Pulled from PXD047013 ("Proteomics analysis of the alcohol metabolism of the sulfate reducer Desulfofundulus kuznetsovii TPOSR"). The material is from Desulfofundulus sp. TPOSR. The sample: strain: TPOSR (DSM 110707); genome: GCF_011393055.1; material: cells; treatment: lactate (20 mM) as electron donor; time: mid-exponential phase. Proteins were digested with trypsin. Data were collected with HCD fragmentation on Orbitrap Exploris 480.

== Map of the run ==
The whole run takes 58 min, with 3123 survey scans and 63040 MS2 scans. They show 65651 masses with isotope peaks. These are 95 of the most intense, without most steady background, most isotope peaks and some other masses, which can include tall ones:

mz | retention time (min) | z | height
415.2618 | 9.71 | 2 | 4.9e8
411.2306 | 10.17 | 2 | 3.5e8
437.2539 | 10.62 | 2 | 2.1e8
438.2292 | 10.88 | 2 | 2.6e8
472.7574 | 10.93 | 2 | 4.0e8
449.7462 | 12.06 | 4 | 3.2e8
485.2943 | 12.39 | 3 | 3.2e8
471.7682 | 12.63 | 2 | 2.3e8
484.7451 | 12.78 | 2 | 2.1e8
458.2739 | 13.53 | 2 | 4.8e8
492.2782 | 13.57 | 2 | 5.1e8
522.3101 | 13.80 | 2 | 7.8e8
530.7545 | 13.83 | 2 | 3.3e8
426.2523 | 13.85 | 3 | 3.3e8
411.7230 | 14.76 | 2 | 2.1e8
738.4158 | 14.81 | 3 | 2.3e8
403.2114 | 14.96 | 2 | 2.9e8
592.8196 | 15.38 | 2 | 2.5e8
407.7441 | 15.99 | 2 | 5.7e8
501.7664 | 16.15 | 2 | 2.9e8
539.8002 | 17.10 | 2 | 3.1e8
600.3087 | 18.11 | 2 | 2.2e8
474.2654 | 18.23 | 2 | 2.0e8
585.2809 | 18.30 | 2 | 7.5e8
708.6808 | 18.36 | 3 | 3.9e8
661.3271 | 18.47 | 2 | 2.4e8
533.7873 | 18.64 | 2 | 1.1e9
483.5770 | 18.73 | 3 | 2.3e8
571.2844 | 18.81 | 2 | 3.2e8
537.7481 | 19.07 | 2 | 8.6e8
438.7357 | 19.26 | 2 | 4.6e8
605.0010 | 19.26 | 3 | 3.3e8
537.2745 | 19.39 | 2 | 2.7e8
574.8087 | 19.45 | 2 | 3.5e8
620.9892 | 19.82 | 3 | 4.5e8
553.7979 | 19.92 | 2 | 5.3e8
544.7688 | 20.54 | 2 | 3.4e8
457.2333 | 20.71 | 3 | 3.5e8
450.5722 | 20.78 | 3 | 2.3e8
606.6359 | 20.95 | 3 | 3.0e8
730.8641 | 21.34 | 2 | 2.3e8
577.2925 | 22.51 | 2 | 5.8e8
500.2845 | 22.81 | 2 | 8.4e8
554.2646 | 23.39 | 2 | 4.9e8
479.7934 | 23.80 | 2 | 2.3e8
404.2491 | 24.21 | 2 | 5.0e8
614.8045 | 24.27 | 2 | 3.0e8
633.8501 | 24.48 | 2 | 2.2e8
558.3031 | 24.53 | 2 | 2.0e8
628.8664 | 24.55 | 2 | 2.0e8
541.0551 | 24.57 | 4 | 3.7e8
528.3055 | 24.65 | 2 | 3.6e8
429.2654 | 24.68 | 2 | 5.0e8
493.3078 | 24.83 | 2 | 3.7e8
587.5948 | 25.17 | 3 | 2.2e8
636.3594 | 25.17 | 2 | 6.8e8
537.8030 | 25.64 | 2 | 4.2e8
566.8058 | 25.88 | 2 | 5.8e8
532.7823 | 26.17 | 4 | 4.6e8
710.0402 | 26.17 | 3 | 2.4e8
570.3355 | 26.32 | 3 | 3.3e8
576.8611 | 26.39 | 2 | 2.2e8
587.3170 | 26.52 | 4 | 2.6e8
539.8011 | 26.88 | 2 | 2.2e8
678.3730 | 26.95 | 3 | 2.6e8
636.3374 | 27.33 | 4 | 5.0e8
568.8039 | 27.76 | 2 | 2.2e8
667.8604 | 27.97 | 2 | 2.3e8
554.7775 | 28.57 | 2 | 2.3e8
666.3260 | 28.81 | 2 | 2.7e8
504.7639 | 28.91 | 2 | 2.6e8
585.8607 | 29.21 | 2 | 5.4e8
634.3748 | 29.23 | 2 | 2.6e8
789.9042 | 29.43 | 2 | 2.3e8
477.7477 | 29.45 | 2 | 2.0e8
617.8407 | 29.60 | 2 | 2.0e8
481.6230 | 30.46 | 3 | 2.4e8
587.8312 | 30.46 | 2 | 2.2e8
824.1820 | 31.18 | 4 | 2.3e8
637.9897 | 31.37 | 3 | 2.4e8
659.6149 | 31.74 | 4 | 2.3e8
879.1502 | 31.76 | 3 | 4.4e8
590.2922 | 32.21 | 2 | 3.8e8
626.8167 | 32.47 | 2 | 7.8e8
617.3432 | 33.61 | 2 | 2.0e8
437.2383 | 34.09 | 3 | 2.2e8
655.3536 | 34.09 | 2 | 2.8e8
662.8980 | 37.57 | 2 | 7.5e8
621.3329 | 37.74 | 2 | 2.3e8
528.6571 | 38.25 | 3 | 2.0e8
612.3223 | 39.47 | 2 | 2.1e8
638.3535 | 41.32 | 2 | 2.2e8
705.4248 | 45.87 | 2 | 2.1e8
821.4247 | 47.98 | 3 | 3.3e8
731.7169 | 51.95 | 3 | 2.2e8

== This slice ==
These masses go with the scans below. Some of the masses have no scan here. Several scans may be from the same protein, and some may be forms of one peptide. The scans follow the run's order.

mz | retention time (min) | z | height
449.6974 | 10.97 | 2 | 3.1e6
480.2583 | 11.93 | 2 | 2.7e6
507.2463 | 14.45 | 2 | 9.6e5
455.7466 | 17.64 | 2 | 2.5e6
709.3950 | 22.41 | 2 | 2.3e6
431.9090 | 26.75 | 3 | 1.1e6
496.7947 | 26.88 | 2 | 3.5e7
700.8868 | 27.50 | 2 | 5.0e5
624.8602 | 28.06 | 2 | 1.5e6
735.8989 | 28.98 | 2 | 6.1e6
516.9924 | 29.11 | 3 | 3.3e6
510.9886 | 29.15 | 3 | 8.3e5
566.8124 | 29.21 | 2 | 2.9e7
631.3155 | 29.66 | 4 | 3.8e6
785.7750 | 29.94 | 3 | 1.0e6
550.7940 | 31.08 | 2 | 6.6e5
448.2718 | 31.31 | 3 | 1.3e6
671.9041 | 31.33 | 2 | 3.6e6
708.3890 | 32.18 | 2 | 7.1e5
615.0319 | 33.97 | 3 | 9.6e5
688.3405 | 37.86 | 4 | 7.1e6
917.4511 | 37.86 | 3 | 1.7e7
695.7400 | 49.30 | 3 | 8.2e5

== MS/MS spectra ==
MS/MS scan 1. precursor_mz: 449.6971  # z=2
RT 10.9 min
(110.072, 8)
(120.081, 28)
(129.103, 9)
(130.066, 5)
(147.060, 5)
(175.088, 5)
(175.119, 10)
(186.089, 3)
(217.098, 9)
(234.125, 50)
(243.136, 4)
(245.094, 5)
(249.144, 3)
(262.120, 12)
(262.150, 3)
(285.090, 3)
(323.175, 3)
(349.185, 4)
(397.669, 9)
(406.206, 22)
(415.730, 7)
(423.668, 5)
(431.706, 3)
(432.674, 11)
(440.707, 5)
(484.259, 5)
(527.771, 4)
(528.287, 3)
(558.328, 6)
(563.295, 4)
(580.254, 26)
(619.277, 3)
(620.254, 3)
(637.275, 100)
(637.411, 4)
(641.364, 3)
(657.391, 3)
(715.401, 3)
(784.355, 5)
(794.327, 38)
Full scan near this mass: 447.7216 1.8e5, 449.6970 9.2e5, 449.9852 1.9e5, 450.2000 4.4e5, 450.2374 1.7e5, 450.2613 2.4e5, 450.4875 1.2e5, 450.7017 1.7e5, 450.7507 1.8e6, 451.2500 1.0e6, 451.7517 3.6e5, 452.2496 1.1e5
Call: NFGC(pam)GSSR [0.99]
From: 3-isopropylmalate dehydratase small subunit (leuD, A0A1M6IT39, Desulfofundulus thermosubterraneus)
Interpreted peaks: 120.081 [Imm-F], 175.119 [y1], 234.125 [a2], 245.094 [b2-NH3], 262.120 [b2], 262.150 [y2], 349.185 [y3], 406.206 [y4], 580.254 [y5], 620.254 [y6-NH3], 637.275 [y6]

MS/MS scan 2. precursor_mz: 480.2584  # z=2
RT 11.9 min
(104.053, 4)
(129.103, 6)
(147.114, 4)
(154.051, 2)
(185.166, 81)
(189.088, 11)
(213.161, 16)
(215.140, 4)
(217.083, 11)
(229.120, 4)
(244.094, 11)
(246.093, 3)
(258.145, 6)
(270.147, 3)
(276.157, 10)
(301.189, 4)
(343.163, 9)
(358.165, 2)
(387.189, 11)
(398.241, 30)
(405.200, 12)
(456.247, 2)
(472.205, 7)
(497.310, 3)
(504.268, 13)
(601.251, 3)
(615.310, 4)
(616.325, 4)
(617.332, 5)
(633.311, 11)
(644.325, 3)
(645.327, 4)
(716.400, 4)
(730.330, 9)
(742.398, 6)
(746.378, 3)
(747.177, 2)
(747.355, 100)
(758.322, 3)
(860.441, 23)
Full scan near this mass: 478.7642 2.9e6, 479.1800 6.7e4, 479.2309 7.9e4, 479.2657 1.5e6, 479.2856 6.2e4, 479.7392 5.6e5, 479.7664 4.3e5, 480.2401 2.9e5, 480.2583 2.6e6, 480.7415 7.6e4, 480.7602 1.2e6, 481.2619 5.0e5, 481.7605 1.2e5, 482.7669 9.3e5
Call: VINEVEEK [0.99]
From: Fur family transcriptional regulator, ferric uptake regulator (SAMN02745219_00622, A0A1M6CBN9, Desulfofundulus thermosubterraneus)
Interpreted peaks: 129.103 [y1-H2O], 147.114 [y1], 185.166 [a2], 213.161 [b2], 229.120 [int. EV], 244.094 [int. NE], 258.145 [y2-H2O], 276.157 [y2], 343.163 [int. NEV], 358.165 [int. EVE], 387.189 [y3-H2O], 405.200 [y3], 456.247 [b4], 472.205 [int. NEVE], 504.268 [y4], 633.311 [y5], 730.330 [y6-NH3], 747.355 [y6], 860.441 [y7]
Probable second peptide in the scan: SEMNVPPGK, charge 2, m/z 479.74; its peaks: 217.083 [b2], 301.189 [y3], 398.241 [y4], 497.310 [y5], 742.398 [y7]

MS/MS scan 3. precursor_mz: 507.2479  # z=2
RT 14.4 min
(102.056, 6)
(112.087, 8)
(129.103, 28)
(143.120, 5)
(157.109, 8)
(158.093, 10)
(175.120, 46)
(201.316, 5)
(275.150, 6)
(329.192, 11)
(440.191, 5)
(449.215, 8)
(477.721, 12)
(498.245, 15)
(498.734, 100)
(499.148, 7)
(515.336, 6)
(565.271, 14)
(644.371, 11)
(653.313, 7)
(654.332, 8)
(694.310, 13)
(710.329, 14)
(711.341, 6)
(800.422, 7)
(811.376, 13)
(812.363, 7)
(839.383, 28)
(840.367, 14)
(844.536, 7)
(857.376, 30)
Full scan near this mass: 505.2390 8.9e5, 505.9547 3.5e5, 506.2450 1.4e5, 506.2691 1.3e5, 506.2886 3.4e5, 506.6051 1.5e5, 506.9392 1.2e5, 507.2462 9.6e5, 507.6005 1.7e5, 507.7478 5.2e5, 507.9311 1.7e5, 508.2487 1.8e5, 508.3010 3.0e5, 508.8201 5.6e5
Call: RYEFGGER [0.99]
From: Fur family transcriptional regulator, ferric uptake regulator (SAMN02745219_00622, A0A1M6CBN9, Desulfofundulus thermosubterraneus)
Interpreted peaks: 102.056 [Imm-E], 112.087 [Imm-R-NH3], 157.109 [y1-H2O], 158.093 [y1-NH3], 175.120 [y1], 449.215 [b3], 498.245 [parent-H2O^2], 498.734 [parent-NH3^2], 565.271 [y5], 653.313 [b5], 694.310 [y6], 710.329 [b6], 811.376 [a7], 839.383 [b7], 840.367 [y7-NH3], 857.376 [y7]

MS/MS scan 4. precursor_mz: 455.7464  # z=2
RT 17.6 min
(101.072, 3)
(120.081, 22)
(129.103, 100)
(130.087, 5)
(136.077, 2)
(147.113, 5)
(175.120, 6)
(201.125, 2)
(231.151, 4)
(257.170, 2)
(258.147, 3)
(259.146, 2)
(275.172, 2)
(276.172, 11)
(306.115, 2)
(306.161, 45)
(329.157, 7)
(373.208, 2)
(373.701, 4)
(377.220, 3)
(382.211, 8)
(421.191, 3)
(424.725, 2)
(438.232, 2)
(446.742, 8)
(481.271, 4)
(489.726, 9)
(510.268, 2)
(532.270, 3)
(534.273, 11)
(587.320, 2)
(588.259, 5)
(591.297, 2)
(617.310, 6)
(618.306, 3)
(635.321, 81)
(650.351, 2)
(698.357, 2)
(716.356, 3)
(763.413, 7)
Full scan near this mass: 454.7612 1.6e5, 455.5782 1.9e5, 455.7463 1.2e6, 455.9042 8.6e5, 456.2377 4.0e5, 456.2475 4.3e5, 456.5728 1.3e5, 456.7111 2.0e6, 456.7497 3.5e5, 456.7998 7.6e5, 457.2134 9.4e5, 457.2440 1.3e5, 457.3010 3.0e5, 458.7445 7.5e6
Call: FKTLDMR [0.99]
From: 3-isopropylmalate dehydratase small subunit (leuD, A0A1M6IT39, Desulfofundulus thermosubterraneus)
Interpreted peaks: 120.081 [Imm-F], 175.120 [y1], 259.146 [b2-NH3], 276.172 [b2], 306.161 [y2], 373.208 [y6-H2O^2], 373.701 [y6-NH3^2], 377.220 [b3], 382.211 [y6^2], 421.191 [y3], 446.742 [parent-H2O^2], 534.273 [y4], 587.320 [b5-H2O], 617.310 [y5-H2O], 635.321 [y5], 763.413 [y6]

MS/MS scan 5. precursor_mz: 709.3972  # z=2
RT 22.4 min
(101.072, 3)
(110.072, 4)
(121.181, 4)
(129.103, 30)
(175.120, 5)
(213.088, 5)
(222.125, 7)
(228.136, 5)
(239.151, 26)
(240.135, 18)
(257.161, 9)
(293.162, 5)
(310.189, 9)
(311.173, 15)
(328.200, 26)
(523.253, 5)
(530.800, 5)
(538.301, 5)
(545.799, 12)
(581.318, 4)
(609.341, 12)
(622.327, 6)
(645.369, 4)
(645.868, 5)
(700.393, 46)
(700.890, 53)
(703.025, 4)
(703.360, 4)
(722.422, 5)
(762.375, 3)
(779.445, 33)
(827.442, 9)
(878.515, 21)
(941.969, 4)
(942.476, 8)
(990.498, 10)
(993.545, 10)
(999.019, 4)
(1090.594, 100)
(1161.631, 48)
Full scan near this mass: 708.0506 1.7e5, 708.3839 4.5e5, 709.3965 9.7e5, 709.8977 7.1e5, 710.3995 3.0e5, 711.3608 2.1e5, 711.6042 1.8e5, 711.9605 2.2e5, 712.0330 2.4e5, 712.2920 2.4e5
Call: QKAPDVGLATVYR [0.99]
From: Fur family transcriptional regulator, ferric uptake regulator (SAMN02745219_00622, A0A1M6CBN9, Desulfofundulus thermosubterraneus)
Interpreted peaks: 101.072 [a1], 175.120 [y1], 213.088 [int. PD], 239.151 [b2-H2O], 240.135 [b2-NH3], 257.161 [b2], 310.189 [b3-H2O], 311.173 [b3-NH3], 328.200 [b3], 523.253 [b5-NH3], 538.301 [y4], 545.799 [y10^2], 581.318 [y11^2], 609.341 [y5], 645.369 [y12^2], 645.868 [y12^2 isotope], 700.393 [parent-H2O^2], 700.890 [parent-NH3^2], 722.422 [y6], 779.445 [y7], 878.515 [y8], 993.545 [y9], 1090.594 [y10], 1161.631 [y11]

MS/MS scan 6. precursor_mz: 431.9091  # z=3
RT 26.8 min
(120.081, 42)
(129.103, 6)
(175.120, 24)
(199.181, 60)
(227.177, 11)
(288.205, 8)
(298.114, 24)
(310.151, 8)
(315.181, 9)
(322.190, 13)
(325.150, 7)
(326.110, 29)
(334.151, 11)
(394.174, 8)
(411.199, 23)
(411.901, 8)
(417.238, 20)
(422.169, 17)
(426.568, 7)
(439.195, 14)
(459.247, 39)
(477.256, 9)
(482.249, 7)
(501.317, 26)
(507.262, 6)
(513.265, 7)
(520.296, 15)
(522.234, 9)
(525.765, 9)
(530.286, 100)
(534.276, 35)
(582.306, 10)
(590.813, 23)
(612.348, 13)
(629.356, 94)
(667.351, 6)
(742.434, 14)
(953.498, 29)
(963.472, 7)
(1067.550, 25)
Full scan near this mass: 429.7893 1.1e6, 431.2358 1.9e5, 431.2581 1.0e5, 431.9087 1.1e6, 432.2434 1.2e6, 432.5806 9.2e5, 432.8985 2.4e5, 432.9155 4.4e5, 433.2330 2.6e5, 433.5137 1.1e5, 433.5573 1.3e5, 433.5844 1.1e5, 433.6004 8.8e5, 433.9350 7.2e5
Call: ILND(-h2o)GGLVAHFR [0.85]
From: 3-isopropylmalate dehydratase small subunit (leuD, A0A1M6IT39, Desulfofundulus thermosubterraneus)
Interpreted peaks: 120.081 [Imm-F], 175.120 [y1], 199.181 [a2], 227.177 [b2], 315.181 [y5^2], 322.190 [y2], 325.150 [int. LND(-h2o)], 326.110 [int. ND(-h2o)GG], 459.247 [y3], 477.256 [y9^2], 513.265 [y4-NH3], 525.765 [y10-NH3^2], 530.286 [y4], 534.276 [y10^2], 582.306 [y11-NH3^2], 590.813 [y11^2], 629.356 [y5], 742.434 [y6], 953.498 [y9], 1067.550 [y10]

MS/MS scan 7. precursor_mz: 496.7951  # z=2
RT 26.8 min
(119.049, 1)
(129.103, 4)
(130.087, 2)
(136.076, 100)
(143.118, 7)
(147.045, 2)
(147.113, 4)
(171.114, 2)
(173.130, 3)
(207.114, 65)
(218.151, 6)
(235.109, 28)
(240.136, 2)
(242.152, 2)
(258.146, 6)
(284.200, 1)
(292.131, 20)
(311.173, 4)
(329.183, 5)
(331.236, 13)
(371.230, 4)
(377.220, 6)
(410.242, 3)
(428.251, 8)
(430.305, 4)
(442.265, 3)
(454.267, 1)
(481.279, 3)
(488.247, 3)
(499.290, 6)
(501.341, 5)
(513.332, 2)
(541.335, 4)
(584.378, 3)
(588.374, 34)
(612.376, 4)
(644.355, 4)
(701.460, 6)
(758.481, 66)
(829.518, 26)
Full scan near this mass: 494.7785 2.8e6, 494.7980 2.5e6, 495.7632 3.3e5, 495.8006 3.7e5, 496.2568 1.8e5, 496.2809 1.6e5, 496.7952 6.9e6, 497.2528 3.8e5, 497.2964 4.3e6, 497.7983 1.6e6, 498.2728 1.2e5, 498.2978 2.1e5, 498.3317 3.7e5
Call: YAGISAVLAK [0.99]
From: 3-isopropylmalate dehydratase small subunit (leuD, A0A1M6IT39, Desulfofundulus thermosubterraneus)
Interpreted peaks: 129.103 [y1-H2O], 130.087 [y1-NH3], 136.076 [Imm-Y], 143.118 [int. GI-CO], 147.113 [y1], 171.114 [int. GI], 207.114 [a2], 218.151 [y2], 235.109 [b2], 240.136 [int. GIS-H2O], 242.152 [int. AGI], 258.146 [int. GIS], 284.200 [int. AVL], 292.131 [b3], 329.183 [int. AGIS], 331.236 [y3], 371.230 [y8-NH3^2], 430.305 [y4], 501.341 [y5], 588.374 [y6], 701.460 [y7], 758.481 [y8], 829.518 [y9]

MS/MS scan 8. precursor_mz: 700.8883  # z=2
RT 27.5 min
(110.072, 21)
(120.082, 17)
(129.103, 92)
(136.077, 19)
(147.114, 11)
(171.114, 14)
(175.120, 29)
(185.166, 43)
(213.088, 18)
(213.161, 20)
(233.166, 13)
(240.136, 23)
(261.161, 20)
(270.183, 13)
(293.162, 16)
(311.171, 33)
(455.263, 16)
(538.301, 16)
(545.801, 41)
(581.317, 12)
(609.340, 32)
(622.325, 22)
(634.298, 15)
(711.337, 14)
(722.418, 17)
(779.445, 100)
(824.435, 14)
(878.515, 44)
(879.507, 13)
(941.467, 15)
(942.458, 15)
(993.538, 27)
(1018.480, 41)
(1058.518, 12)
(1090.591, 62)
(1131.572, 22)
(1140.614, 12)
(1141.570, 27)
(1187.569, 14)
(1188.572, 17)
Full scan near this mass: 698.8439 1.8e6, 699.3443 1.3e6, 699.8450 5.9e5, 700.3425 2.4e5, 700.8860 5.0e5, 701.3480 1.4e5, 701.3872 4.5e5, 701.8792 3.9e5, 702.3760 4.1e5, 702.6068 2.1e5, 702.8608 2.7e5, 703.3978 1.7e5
Compared with scan 5, this peptide measures about 17.02 Da lighter. The peaks in common include that scan's y5, y6, y7, y8, y9, y10, y10^2 and y11^2. Moved by the same mass: scan 5's b2 to 240.136.
Call: (pyro)-QKAPDVGLATVYR [0.90]
From: Fur family transcriptional regulator, ferric uptake regulator (SAMN02745219_00622, A0A1M6CBN9, Desulfofundulus thermosubterraneus)
Interpreted peaks: 136.077 [Imm-Y], 171.114 [int. GL], 175.120 [y1], 213.088 [int. PD], 240.136 [b2], 270.183 [int. VGL], 293.162 [b3-H2O], 311.171 [b3], 538.301 [y4], 545.801 [y10^2], 581.317 [y11^2], 609.340 [y5], 622.325 [b6], 722.418 [y6], 779.445 [y7], 878.515 [y8], 993.538 [y9], 1090.591 [y10]

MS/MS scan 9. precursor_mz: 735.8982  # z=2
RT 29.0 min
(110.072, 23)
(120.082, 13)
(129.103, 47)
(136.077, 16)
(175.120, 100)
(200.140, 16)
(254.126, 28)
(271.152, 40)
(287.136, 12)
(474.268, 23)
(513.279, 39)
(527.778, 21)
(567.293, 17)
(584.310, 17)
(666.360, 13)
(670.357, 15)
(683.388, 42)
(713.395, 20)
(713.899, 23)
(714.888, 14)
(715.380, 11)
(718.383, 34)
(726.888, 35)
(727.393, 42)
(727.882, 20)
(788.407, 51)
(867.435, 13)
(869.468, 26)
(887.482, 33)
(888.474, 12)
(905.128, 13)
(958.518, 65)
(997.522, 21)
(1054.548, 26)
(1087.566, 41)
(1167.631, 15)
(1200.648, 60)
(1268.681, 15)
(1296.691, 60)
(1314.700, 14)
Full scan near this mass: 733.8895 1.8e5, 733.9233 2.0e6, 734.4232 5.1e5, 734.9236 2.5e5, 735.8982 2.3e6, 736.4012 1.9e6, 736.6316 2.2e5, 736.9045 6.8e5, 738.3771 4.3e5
Call: GGRLEAVWQGIER [0.99]
From: GTP 3',8-cyclase (moaA, A0A1M6ACG8, Desulfofundulus thermosubterraneus)
Interpreted peaks: 175.120 [y1], 254.126 [b3-NH3], 271.152 [b3], 287.136 [y2-NH3], 474.268 [y4], 513.279 [b5], 527.778 [b10^2], 567.293 [b6-NH3], 584.310 [b6], 666.360 [b7-NH3], 670.357 [y11-NH3^2], 683.388 [b7], 726.888 [parent-H2O^2], 727.393 [parent-NH3^2], 788.407 [y6], 869.468 [b8], 887.482 [y7], 958.518 [y8], 997.522 [b9], 1054.548 [b10], 1087.566 [y9], 1167.631 [b11], 1200.648 [y10], 1268.681 [a12], 1296.691 [b12]

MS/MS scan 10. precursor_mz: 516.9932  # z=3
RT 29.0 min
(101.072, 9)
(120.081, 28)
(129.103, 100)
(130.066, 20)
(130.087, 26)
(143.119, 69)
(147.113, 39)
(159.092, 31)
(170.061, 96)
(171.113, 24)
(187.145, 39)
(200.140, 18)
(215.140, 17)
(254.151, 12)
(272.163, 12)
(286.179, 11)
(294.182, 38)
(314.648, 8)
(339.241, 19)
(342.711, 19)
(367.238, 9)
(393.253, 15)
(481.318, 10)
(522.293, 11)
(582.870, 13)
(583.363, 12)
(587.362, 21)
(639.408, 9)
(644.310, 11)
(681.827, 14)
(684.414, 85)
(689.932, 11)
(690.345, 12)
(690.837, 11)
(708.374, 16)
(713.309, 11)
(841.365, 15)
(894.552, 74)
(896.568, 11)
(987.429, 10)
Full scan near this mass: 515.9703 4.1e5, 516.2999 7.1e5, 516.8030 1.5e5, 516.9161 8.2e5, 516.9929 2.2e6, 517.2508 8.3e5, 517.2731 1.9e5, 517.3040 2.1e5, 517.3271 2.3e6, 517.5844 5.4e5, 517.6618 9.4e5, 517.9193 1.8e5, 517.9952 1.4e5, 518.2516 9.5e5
Call: GLTIAAKPLPPVMIK [0.99]
From: 3-isopropylmalate dehydratase small subunit (leuD, A0A1M6IT39, Desulfofundulus thermosubterraneus)
Interpreted peaks: 129.103 [y1-H2O], 130.087 [y1-NH3], 143.119 [a2], 147.113 [y1], 171.113 [b2], 187.145 [int. LT-CO], 200.140 [int. AK], 215.140 [int. LT], 254.151 [b3-H2O], 272.163 [b3], 286.179 [int. TIA], 294.182 [y5^2], 339.241 [int. KPL], 342.711 [y6^2], 367.238 [b4-H2O], 582.870 [y11^2], 587.362 [y5], 639.408 [y12^2], 684.414 [y6], 689.932 [y13^2], 894.552 [y8]

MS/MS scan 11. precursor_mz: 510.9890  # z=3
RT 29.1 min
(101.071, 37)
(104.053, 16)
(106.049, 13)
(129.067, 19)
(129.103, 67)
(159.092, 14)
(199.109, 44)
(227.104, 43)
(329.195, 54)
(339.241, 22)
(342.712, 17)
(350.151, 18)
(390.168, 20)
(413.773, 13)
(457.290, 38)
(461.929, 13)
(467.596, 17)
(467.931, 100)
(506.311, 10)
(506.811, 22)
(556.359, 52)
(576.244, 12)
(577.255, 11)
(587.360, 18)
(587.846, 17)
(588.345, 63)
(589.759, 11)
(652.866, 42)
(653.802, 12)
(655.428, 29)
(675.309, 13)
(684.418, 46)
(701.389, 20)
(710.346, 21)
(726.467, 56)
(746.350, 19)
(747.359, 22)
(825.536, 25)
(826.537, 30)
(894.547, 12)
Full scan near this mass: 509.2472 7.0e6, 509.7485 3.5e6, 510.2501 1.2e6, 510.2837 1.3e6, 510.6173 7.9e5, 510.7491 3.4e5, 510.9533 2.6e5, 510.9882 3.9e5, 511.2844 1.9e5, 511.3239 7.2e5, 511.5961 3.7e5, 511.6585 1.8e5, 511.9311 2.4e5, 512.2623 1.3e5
Call: GLT(-h2o)IAAKPLPPVMIK [0.35]
From: 3-isopropylmalate dehydratase small subunit (leuD, A0A1M6IT39, Desulfofundulus thermosubterraneus), if the peptide is right
Interpreted peaks: 104.053 [Imm-M], 129.103 [y1-H2O], 342.712 [y6^2], 587.360 [y5], 684.418 [y6], 894.547 [y8]

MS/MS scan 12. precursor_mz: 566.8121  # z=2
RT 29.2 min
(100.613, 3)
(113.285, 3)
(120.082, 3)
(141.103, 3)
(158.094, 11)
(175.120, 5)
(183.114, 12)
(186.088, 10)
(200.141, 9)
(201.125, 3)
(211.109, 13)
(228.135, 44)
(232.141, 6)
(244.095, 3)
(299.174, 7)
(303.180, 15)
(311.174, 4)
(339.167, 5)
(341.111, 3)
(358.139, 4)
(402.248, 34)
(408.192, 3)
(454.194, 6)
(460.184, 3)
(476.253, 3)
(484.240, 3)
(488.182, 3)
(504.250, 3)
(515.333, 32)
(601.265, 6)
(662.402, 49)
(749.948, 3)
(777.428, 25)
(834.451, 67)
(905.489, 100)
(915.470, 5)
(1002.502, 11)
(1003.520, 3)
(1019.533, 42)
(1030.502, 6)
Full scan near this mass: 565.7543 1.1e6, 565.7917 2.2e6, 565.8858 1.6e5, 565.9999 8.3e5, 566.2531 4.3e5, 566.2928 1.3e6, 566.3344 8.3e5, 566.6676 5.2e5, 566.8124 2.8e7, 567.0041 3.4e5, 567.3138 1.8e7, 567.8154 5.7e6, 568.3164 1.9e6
Call: INAGDFIVAGR [0.99]
From: 3-isopropylmalate dehydratase small subunit (leuD, A0A1M6IT39, Desulfofundulus thermosubterraneus)
Interpreted peaks: 120.082 [Imm-F], 158.094 [y1-NH3], 175.120 [y1], 186.088 [int. NA], 200.141 [a2], 211.109 [b2-NH3], 228.135 [b2], 232.141 [y2], 244.095 [int. AGD], 299.174 [b3], 303.180 [y3], 339.167 [b4-NH3], 358.139 [int. NAGD], 402.248 [y4], 454.194 [b5-NH3], 515.333 [y5], 601.265 [b6-NH3], 662.402 [y6], 777.428 [y7], 834.451 [y8], 905.489 [y9], 1002.502 [y10-NH3], 1019.533 [y10]

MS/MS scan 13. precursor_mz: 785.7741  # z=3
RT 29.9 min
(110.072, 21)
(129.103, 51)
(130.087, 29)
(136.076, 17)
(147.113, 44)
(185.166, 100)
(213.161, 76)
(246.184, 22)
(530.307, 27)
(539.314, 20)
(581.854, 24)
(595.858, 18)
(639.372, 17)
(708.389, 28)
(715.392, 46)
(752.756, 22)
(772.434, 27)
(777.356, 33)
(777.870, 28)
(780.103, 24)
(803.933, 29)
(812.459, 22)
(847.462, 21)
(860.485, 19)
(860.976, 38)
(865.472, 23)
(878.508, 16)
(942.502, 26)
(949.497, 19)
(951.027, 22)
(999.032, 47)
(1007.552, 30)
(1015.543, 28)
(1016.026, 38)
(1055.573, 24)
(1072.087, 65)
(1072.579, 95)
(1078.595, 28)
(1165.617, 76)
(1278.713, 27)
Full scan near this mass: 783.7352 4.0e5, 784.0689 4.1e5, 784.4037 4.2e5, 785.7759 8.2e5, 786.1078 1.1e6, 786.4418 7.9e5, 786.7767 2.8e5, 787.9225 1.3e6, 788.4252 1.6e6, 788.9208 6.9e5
Call: VLLENKDKHLSAEEIYNLVK [0.99]
From: Fur family transcriptional regulator, ferric uptake regulator (SAMN02745219_00622, A0A1M6CBN9, Desulfofundulus thermosubterraneus)
Interpreted peaks: 110.072 [Imm-H], 129.103 [y1-H2O], 130.087 [y1-NH3], 136.076 [Imm-Y], 147.113 [y1], 185.166 [a2], 213.161 [b2], 246.184 [y2], 530.307 [b9-H2O^2], 539.314 [b9^2], 595.858 [b10^2], 639.372 [b11^2], 708.389 [y12^2], 752.756 [y19^3], 772.434 [y13^2], 780.103 [parent-NH3^3], 803.933 [b14^2], 812.459 [b7], 860.485 [b15^2], 878.508 [y7], 942.502 [y16-NH3^2], 951.027 [y16^2], 999.032 [b17^2], 1007.552 [y8], 1015.543 [y17^2], 1055.573 [b18^2], 1072.087 [y18^2], 1078.595 [y9], 1165.617 [y10], 1278.713 [y11]

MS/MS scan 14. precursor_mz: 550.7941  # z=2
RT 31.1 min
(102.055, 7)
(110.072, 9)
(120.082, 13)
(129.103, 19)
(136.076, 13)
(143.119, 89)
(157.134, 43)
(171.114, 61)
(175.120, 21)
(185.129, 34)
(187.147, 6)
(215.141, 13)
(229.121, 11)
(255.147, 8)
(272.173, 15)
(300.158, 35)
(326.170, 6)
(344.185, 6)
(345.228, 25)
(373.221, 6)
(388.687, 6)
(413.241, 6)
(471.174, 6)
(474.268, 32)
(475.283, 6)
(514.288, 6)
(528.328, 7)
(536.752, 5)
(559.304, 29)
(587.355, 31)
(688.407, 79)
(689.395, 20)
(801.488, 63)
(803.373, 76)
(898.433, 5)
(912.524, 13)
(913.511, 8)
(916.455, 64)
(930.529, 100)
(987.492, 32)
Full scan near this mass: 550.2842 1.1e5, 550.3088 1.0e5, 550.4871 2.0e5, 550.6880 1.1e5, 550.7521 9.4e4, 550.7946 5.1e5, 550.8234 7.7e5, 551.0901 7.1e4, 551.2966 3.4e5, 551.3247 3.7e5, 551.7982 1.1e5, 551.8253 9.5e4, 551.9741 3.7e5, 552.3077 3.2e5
Call: LALDEWTPR [0.99]
From: ATP-dependent DNA helicase RecG (SAMN02745219_02875, A0A1M6KG89, Desulfofundulus thermosubterraneus)
Interpreted peaks: 102.055 [Imm-E], 157.134 [a2], 175.120 [y1], 185.129 [b2], 255.147 [y2-NH3], 272.173 [y2], 300.158 [int. ALD], 373.221 [y3], 413.241 [b4], 559.304 [y4], 803.373 [y6], 916.455 [y7], 987.492 [y8]

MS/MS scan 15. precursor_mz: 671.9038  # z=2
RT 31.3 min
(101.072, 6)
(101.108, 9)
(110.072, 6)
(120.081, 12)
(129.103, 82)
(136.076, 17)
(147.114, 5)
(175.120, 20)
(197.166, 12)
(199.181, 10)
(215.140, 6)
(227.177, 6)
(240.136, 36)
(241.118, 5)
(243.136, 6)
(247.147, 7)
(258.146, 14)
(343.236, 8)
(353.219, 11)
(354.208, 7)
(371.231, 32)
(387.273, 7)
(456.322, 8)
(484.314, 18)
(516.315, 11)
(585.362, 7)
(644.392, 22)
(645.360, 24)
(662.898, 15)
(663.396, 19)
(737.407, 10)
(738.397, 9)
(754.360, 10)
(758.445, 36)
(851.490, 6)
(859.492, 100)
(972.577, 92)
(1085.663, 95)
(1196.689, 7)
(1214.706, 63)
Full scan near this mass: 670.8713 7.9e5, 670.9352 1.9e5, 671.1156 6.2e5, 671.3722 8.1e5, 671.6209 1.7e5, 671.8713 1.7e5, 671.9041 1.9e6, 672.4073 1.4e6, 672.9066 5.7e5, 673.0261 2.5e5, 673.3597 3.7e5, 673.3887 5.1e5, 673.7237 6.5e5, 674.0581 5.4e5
Call: KEILTLEEIVR [0.99]
From: GTP 3',8-cyclase (moaA, A0A1M6ACG8, Desulfofundulus thermosubterraneus)
Interpreted peaks: 101.108 [a1], 175.120 [y1], 199.181 [int. IL-CO], 215.140 [int. LT], 227.177 [int. IL], 240.136 [b2-H2O], 241.118 [b2-NH3], 243.136 [int. EI], 258.146 [b2], 343.236 [a3], 353.219 [b3-H2O], 354.208 [b3-NH3], 371.231 [b3], 387.273 [y3], 456.322 [a4], 484.314 [b4], 516.315 [y4], 585.362 [b5], 645.360 [y5], 662.898 [parent-H2O^2], 663.396 [parent-NH3^2], 758.445 [y6], 859.492 [y7], 972.577 [y8], 1085.663 [y9], 1196.689 [y10-H2O], 1214.706 [y10]

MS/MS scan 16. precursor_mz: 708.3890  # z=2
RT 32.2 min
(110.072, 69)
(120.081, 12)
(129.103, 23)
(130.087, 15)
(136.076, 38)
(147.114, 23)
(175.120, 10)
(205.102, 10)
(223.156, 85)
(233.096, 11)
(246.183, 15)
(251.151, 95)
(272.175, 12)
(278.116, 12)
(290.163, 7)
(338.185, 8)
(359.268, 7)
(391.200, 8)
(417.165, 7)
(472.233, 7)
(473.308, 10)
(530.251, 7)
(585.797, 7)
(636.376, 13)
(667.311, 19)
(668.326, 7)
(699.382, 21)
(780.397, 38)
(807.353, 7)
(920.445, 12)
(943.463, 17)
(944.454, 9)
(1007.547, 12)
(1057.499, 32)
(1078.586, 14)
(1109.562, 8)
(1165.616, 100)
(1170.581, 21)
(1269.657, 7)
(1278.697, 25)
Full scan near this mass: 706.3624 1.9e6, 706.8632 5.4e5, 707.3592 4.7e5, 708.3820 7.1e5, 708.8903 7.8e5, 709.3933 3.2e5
Compared with scan 13, the neutral mass is about 939.54 Da lighter. Recurring here: that scan's y1, y2, y8, y9, y10 and y11. Shifted by that mass, divided by the ion's charge: scan 13's b18^2 to 585.797 (b10^2 here).
Call: HLSAEEIYNLVK [0.90]
From: Fur family transcriptional regulator, ferric uptake regulator (SAMN02745219_00622, A0A1M6CBN9, Desulfofundulus thermosubterraneus)
Interpreted peaks: 110.072 [Imm-H], 129.103 [y1-H2O], 130.087 [y1-NH3], 136.076 [Imm-Y], 147.114 [y1], 223.156 [a2], 246.183 [y2], 251.151 [b2], 278.116 [int. YN], 338.185 [b3], 359.268 [y3], 391.200 [int. IYN], 417.165 [int. SAEE], 472.233 [b8^2], 473.308 [y4], 585.797 [b10^2], 636.376 [y5], 667.311 [b6], 699.382 [parent-H2O^2], 780.397 [b7], 943.463 [b8], 1007.547 [y8], 1057.499 [b9], 1078.586 [y9], 1165.616 [y10], 1170.581 [b10], 1269.657 [b11], 1278.697 [y11]

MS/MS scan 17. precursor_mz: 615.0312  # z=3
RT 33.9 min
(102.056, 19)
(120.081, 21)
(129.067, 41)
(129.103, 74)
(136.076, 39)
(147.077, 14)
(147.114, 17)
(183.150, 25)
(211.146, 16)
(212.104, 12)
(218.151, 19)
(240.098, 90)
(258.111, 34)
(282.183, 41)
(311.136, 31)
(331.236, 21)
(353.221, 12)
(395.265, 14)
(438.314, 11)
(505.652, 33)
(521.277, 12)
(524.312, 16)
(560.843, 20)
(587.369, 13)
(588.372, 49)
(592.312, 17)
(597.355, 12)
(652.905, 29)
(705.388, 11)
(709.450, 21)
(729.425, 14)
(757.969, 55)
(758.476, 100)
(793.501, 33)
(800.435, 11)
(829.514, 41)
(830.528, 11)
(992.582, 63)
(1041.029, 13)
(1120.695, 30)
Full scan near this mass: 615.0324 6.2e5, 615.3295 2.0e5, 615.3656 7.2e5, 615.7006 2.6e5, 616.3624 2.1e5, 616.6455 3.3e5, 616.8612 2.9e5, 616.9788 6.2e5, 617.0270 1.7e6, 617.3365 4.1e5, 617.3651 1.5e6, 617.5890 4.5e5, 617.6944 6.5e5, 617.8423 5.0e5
Compared with scan 7, this peptide measures about 850.50 Da heavier. The peaks in common include scan 7's y1, y2, y3, y6, y8 and y9.
Call: EQAPLAIKYAGISAVLAK [0.99]
From: 3-isopropylmalate dehydratase small subunit (leuD, A0A1M6IT39, Desulfofundulus thermosubterraneus)
Interpreted peaks: 102.056 [a1], 129.067 [int. AG], 129.103 [y1-H2O], 136.076 [Imm-Y], 147.114 [y1], 183.150 [int. PL-CO], 211.146 [int. PL], 218.151 [y2], 240.098 [b2-H2O], 258.111 [b2], 282.183 [int. APL], 311.136 [b3-H2O], 331.236 [y3], 353.221 [int. APLA], 395.265 [int. PLAI], 505.652 [y15^3], 521.277 [b5-H2O], 560.843 [y11^2], 588.372 [y6], 592.312 [b6-H2O], 652.905 [y13^2], 705.388 [b7-H2O], 709.450 [y14^2], 757.969 [y15^2], 758.476 [y8], 793.501 [y16^2], 829.514 [y9], 992.582 [y10], 1120.695 [y11]

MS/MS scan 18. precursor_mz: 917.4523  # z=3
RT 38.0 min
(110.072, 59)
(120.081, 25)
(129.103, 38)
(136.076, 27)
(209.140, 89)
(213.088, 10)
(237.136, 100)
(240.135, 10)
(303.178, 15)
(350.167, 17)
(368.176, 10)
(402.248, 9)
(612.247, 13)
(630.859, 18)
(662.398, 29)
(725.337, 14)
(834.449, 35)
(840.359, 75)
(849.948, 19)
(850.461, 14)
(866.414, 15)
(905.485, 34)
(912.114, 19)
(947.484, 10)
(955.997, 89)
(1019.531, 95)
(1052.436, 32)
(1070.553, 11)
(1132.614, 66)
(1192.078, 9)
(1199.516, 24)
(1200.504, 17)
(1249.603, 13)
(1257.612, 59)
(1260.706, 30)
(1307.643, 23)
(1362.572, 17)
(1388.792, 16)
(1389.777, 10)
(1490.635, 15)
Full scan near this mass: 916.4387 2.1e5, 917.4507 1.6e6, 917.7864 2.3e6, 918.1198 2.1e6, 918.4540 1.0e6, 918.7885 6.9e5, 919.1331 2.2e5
Relative to scan 12, this peptide measures about 1617.73 Da heavier. Shared peaks include that scan's y3, y4, y6, y8, y9 and y10.
Call: HVMEDLDPDFYQKINAGDFIVAGR [0.99]
From: 3-isopropylmalate dehydratase small subunit (leuD, A0A1M6IT39, Desulfofundulus thermosubterraneus)
Interpreted peaks: 110.072 [Imm-H], 120.081 [Imm-F], 136.076 [Imm-Y], 209.140 [a2], 213.088 [int. DP], 237.136 [b2], 303.178 [y3], 350.167 [b3-H2O], 368.176 [b3], 402.248 [y4], 612.247 [b5], 630.859 [y12^2], 662.398 [y6], 725.337 [b6], 834.449 [y8], 840.359 [b7], 849.948 [y15^2], 866.414 [b14^2], 905.485 [y9], 947.484 [y17-NH3^2], 955.997 [y17^2], 1019.531 [y10], 1052.436 [b9], 1132.614 [y11], 1192.078 [y21^2], 1199.516 [b10], 1257.612 [y22^2], 1260.706 [y12], 1362.572 [b11], 1490.635 [b12]

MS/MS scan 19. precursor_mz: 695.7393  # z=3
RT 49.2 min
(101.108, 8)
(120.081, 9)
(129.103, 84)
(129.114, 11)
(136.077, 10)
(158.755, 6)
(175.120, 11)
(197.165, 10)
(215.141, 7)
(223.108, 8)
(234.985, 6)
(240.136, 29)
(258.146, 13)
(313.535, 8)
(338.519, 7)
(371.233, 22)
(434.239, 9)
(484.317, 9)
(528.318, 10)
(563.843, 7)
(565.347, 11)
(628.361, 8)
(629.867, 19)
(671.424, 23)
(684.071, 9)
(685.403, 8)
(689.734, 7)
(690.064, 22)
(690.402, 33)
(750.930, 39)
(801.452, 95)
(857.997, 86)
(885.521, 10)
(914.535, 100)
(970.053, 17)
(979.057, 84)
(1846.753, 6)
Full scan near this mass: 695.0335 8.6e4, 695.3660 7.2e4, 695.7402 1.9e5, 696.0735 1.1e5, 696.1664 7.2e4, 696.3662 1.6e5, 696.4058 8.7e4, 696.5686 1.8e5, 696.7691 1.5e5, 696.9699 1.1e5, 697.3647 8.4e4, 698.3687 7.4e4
Against scan 15, this peptide measures about 742.40 Da heavier. Recurring here: that scan's b2, b3, b4 and y1.
Call: KEILTLEEIVRVVEASTR [0.99]
From: GTP 3',8-cyclase (moaA, A0A1M6ACG8, Desulfofundulus thermosubterraneus)
Interpreted peaks: 101.108 [a1], 129.114 [Imm-R], 175.120 [y1], 215.141 [int. LT], 240.136 [b2-H2O], 258.146 [b2], 371.233 [b3], 434.239 [y4], 484.317 [b4], 565.347 [y10^2], 629.867 [y11^2], 689.734 [parent-H2O^3], 690.064 [parent-NH3^3], 690.402 [parent-NH3^3 isotope], 750.930 [y13^2], 801.452 [y14^2], 857.997 [y15^2], 914.535 [y16^2], 970.053 [y17-H2O^2], 979.057 [y17^2]

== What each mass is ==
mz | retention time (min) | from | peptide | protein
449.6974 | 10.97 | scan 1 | NFGC(pam)GSSR | leuD
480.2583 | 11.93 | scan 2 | VINEVEEK | Fur family transcriptional regulator, ferric uptake regulator (A0A1M6CBN9)
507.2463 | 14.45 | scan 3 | RYEFGGER | Fur family transcriptional regulator, ferric uptake regulator (A0A1M6CBN9)
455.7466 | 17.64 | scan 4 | FKTLDMR | leuD
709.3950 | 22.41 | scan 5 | QKAPDVGLATVYR | Fur family transcriptional regulator, ferric uptake regulator (A0A1M6CBN9)
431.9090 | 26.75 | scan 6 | ILND(-h2o)GGLVAHFR | leuD
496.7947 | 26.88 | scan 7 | YAGISAVLAK | leuD
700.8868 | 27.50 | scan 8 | (pyro)-QKAPDVGLATVYR | Fur family transcriptional regulator, ferric uptake regulator (A0A1M6CBN9)
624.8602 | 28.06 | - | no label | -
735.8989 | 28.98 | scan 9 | GGRLEAVWQGIER | moaA
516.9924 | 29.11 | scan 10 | GLTIAAKPLPPVMIK | leuD
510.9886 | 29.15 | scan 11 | GLT(-h2o)IAAKPLPPVMIK (only a guess) | leuD, if the peptide is right
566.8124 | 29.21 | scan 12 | INAGDFIVAGR | leuD
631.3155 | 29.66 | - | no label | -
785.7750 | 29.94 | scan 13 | VLLENKDKHLSAEEIYNLVK | Fur family transcriptional regulator, ferric uptake regulator (A0A1M6CBN9)
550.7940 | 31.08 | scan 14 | LALDEWTPR | ATP-dependent DNA helicase RecG (A0A1M6KG89)
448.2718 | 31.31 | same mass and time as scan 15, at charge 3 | KEILTLEEIVR | moaA
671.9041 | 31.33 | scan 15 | KEILTLEEIVR | moaA
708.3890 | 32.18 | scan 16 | HLSAEEIYNLVK | Fur family transcriptional regulator, ferric uptake regulator (A0A1M6CBN9)
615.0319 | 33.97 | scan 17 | EQAPLAIKYAGISAVLAK | leuD
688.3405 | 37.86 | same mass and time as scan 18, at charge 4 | HVMEDLDPDFYQKINAGDFIVAGR | leuD
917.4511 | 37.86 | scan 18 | HVMEDLDPDFYQKINAGDFIVAGR | leuD
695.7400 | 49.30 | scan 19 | KEILTLEEIVRVVEASTR | moaA

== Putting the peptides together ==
- Scans 1, 4, 6, 7, 10, 12, 17 and 18: 8 peptides of 3-isopropylmalate dehydratase small subunit (leuD, A0A1M6IT39, Desulfofundulus thermosubterraneus). These scans cover residues 26-32, 37-86 and 132-158 of its 166 residues. Scan 11 may belong here too.
- Scans 2, 3, 5, 8, 13 and 16: 5 peptides of Fur family transcriptional regulator, ferric uptake regulator (SAMN02745219_00622, A0A1M6CBN9, Desulfofundulus thermosubterraneus). These scans cover residues 4-11, 29-61 and 83-90 of its 149 residues.
- Scans 9, 15 and 19: 3 peptides of GTP 3',8-cyclase (moaA, A0A1M6ACG8, Desulfofundulus thermosubterraneus). These scans cover residues 80-97 and 174-186 of its 367 residues.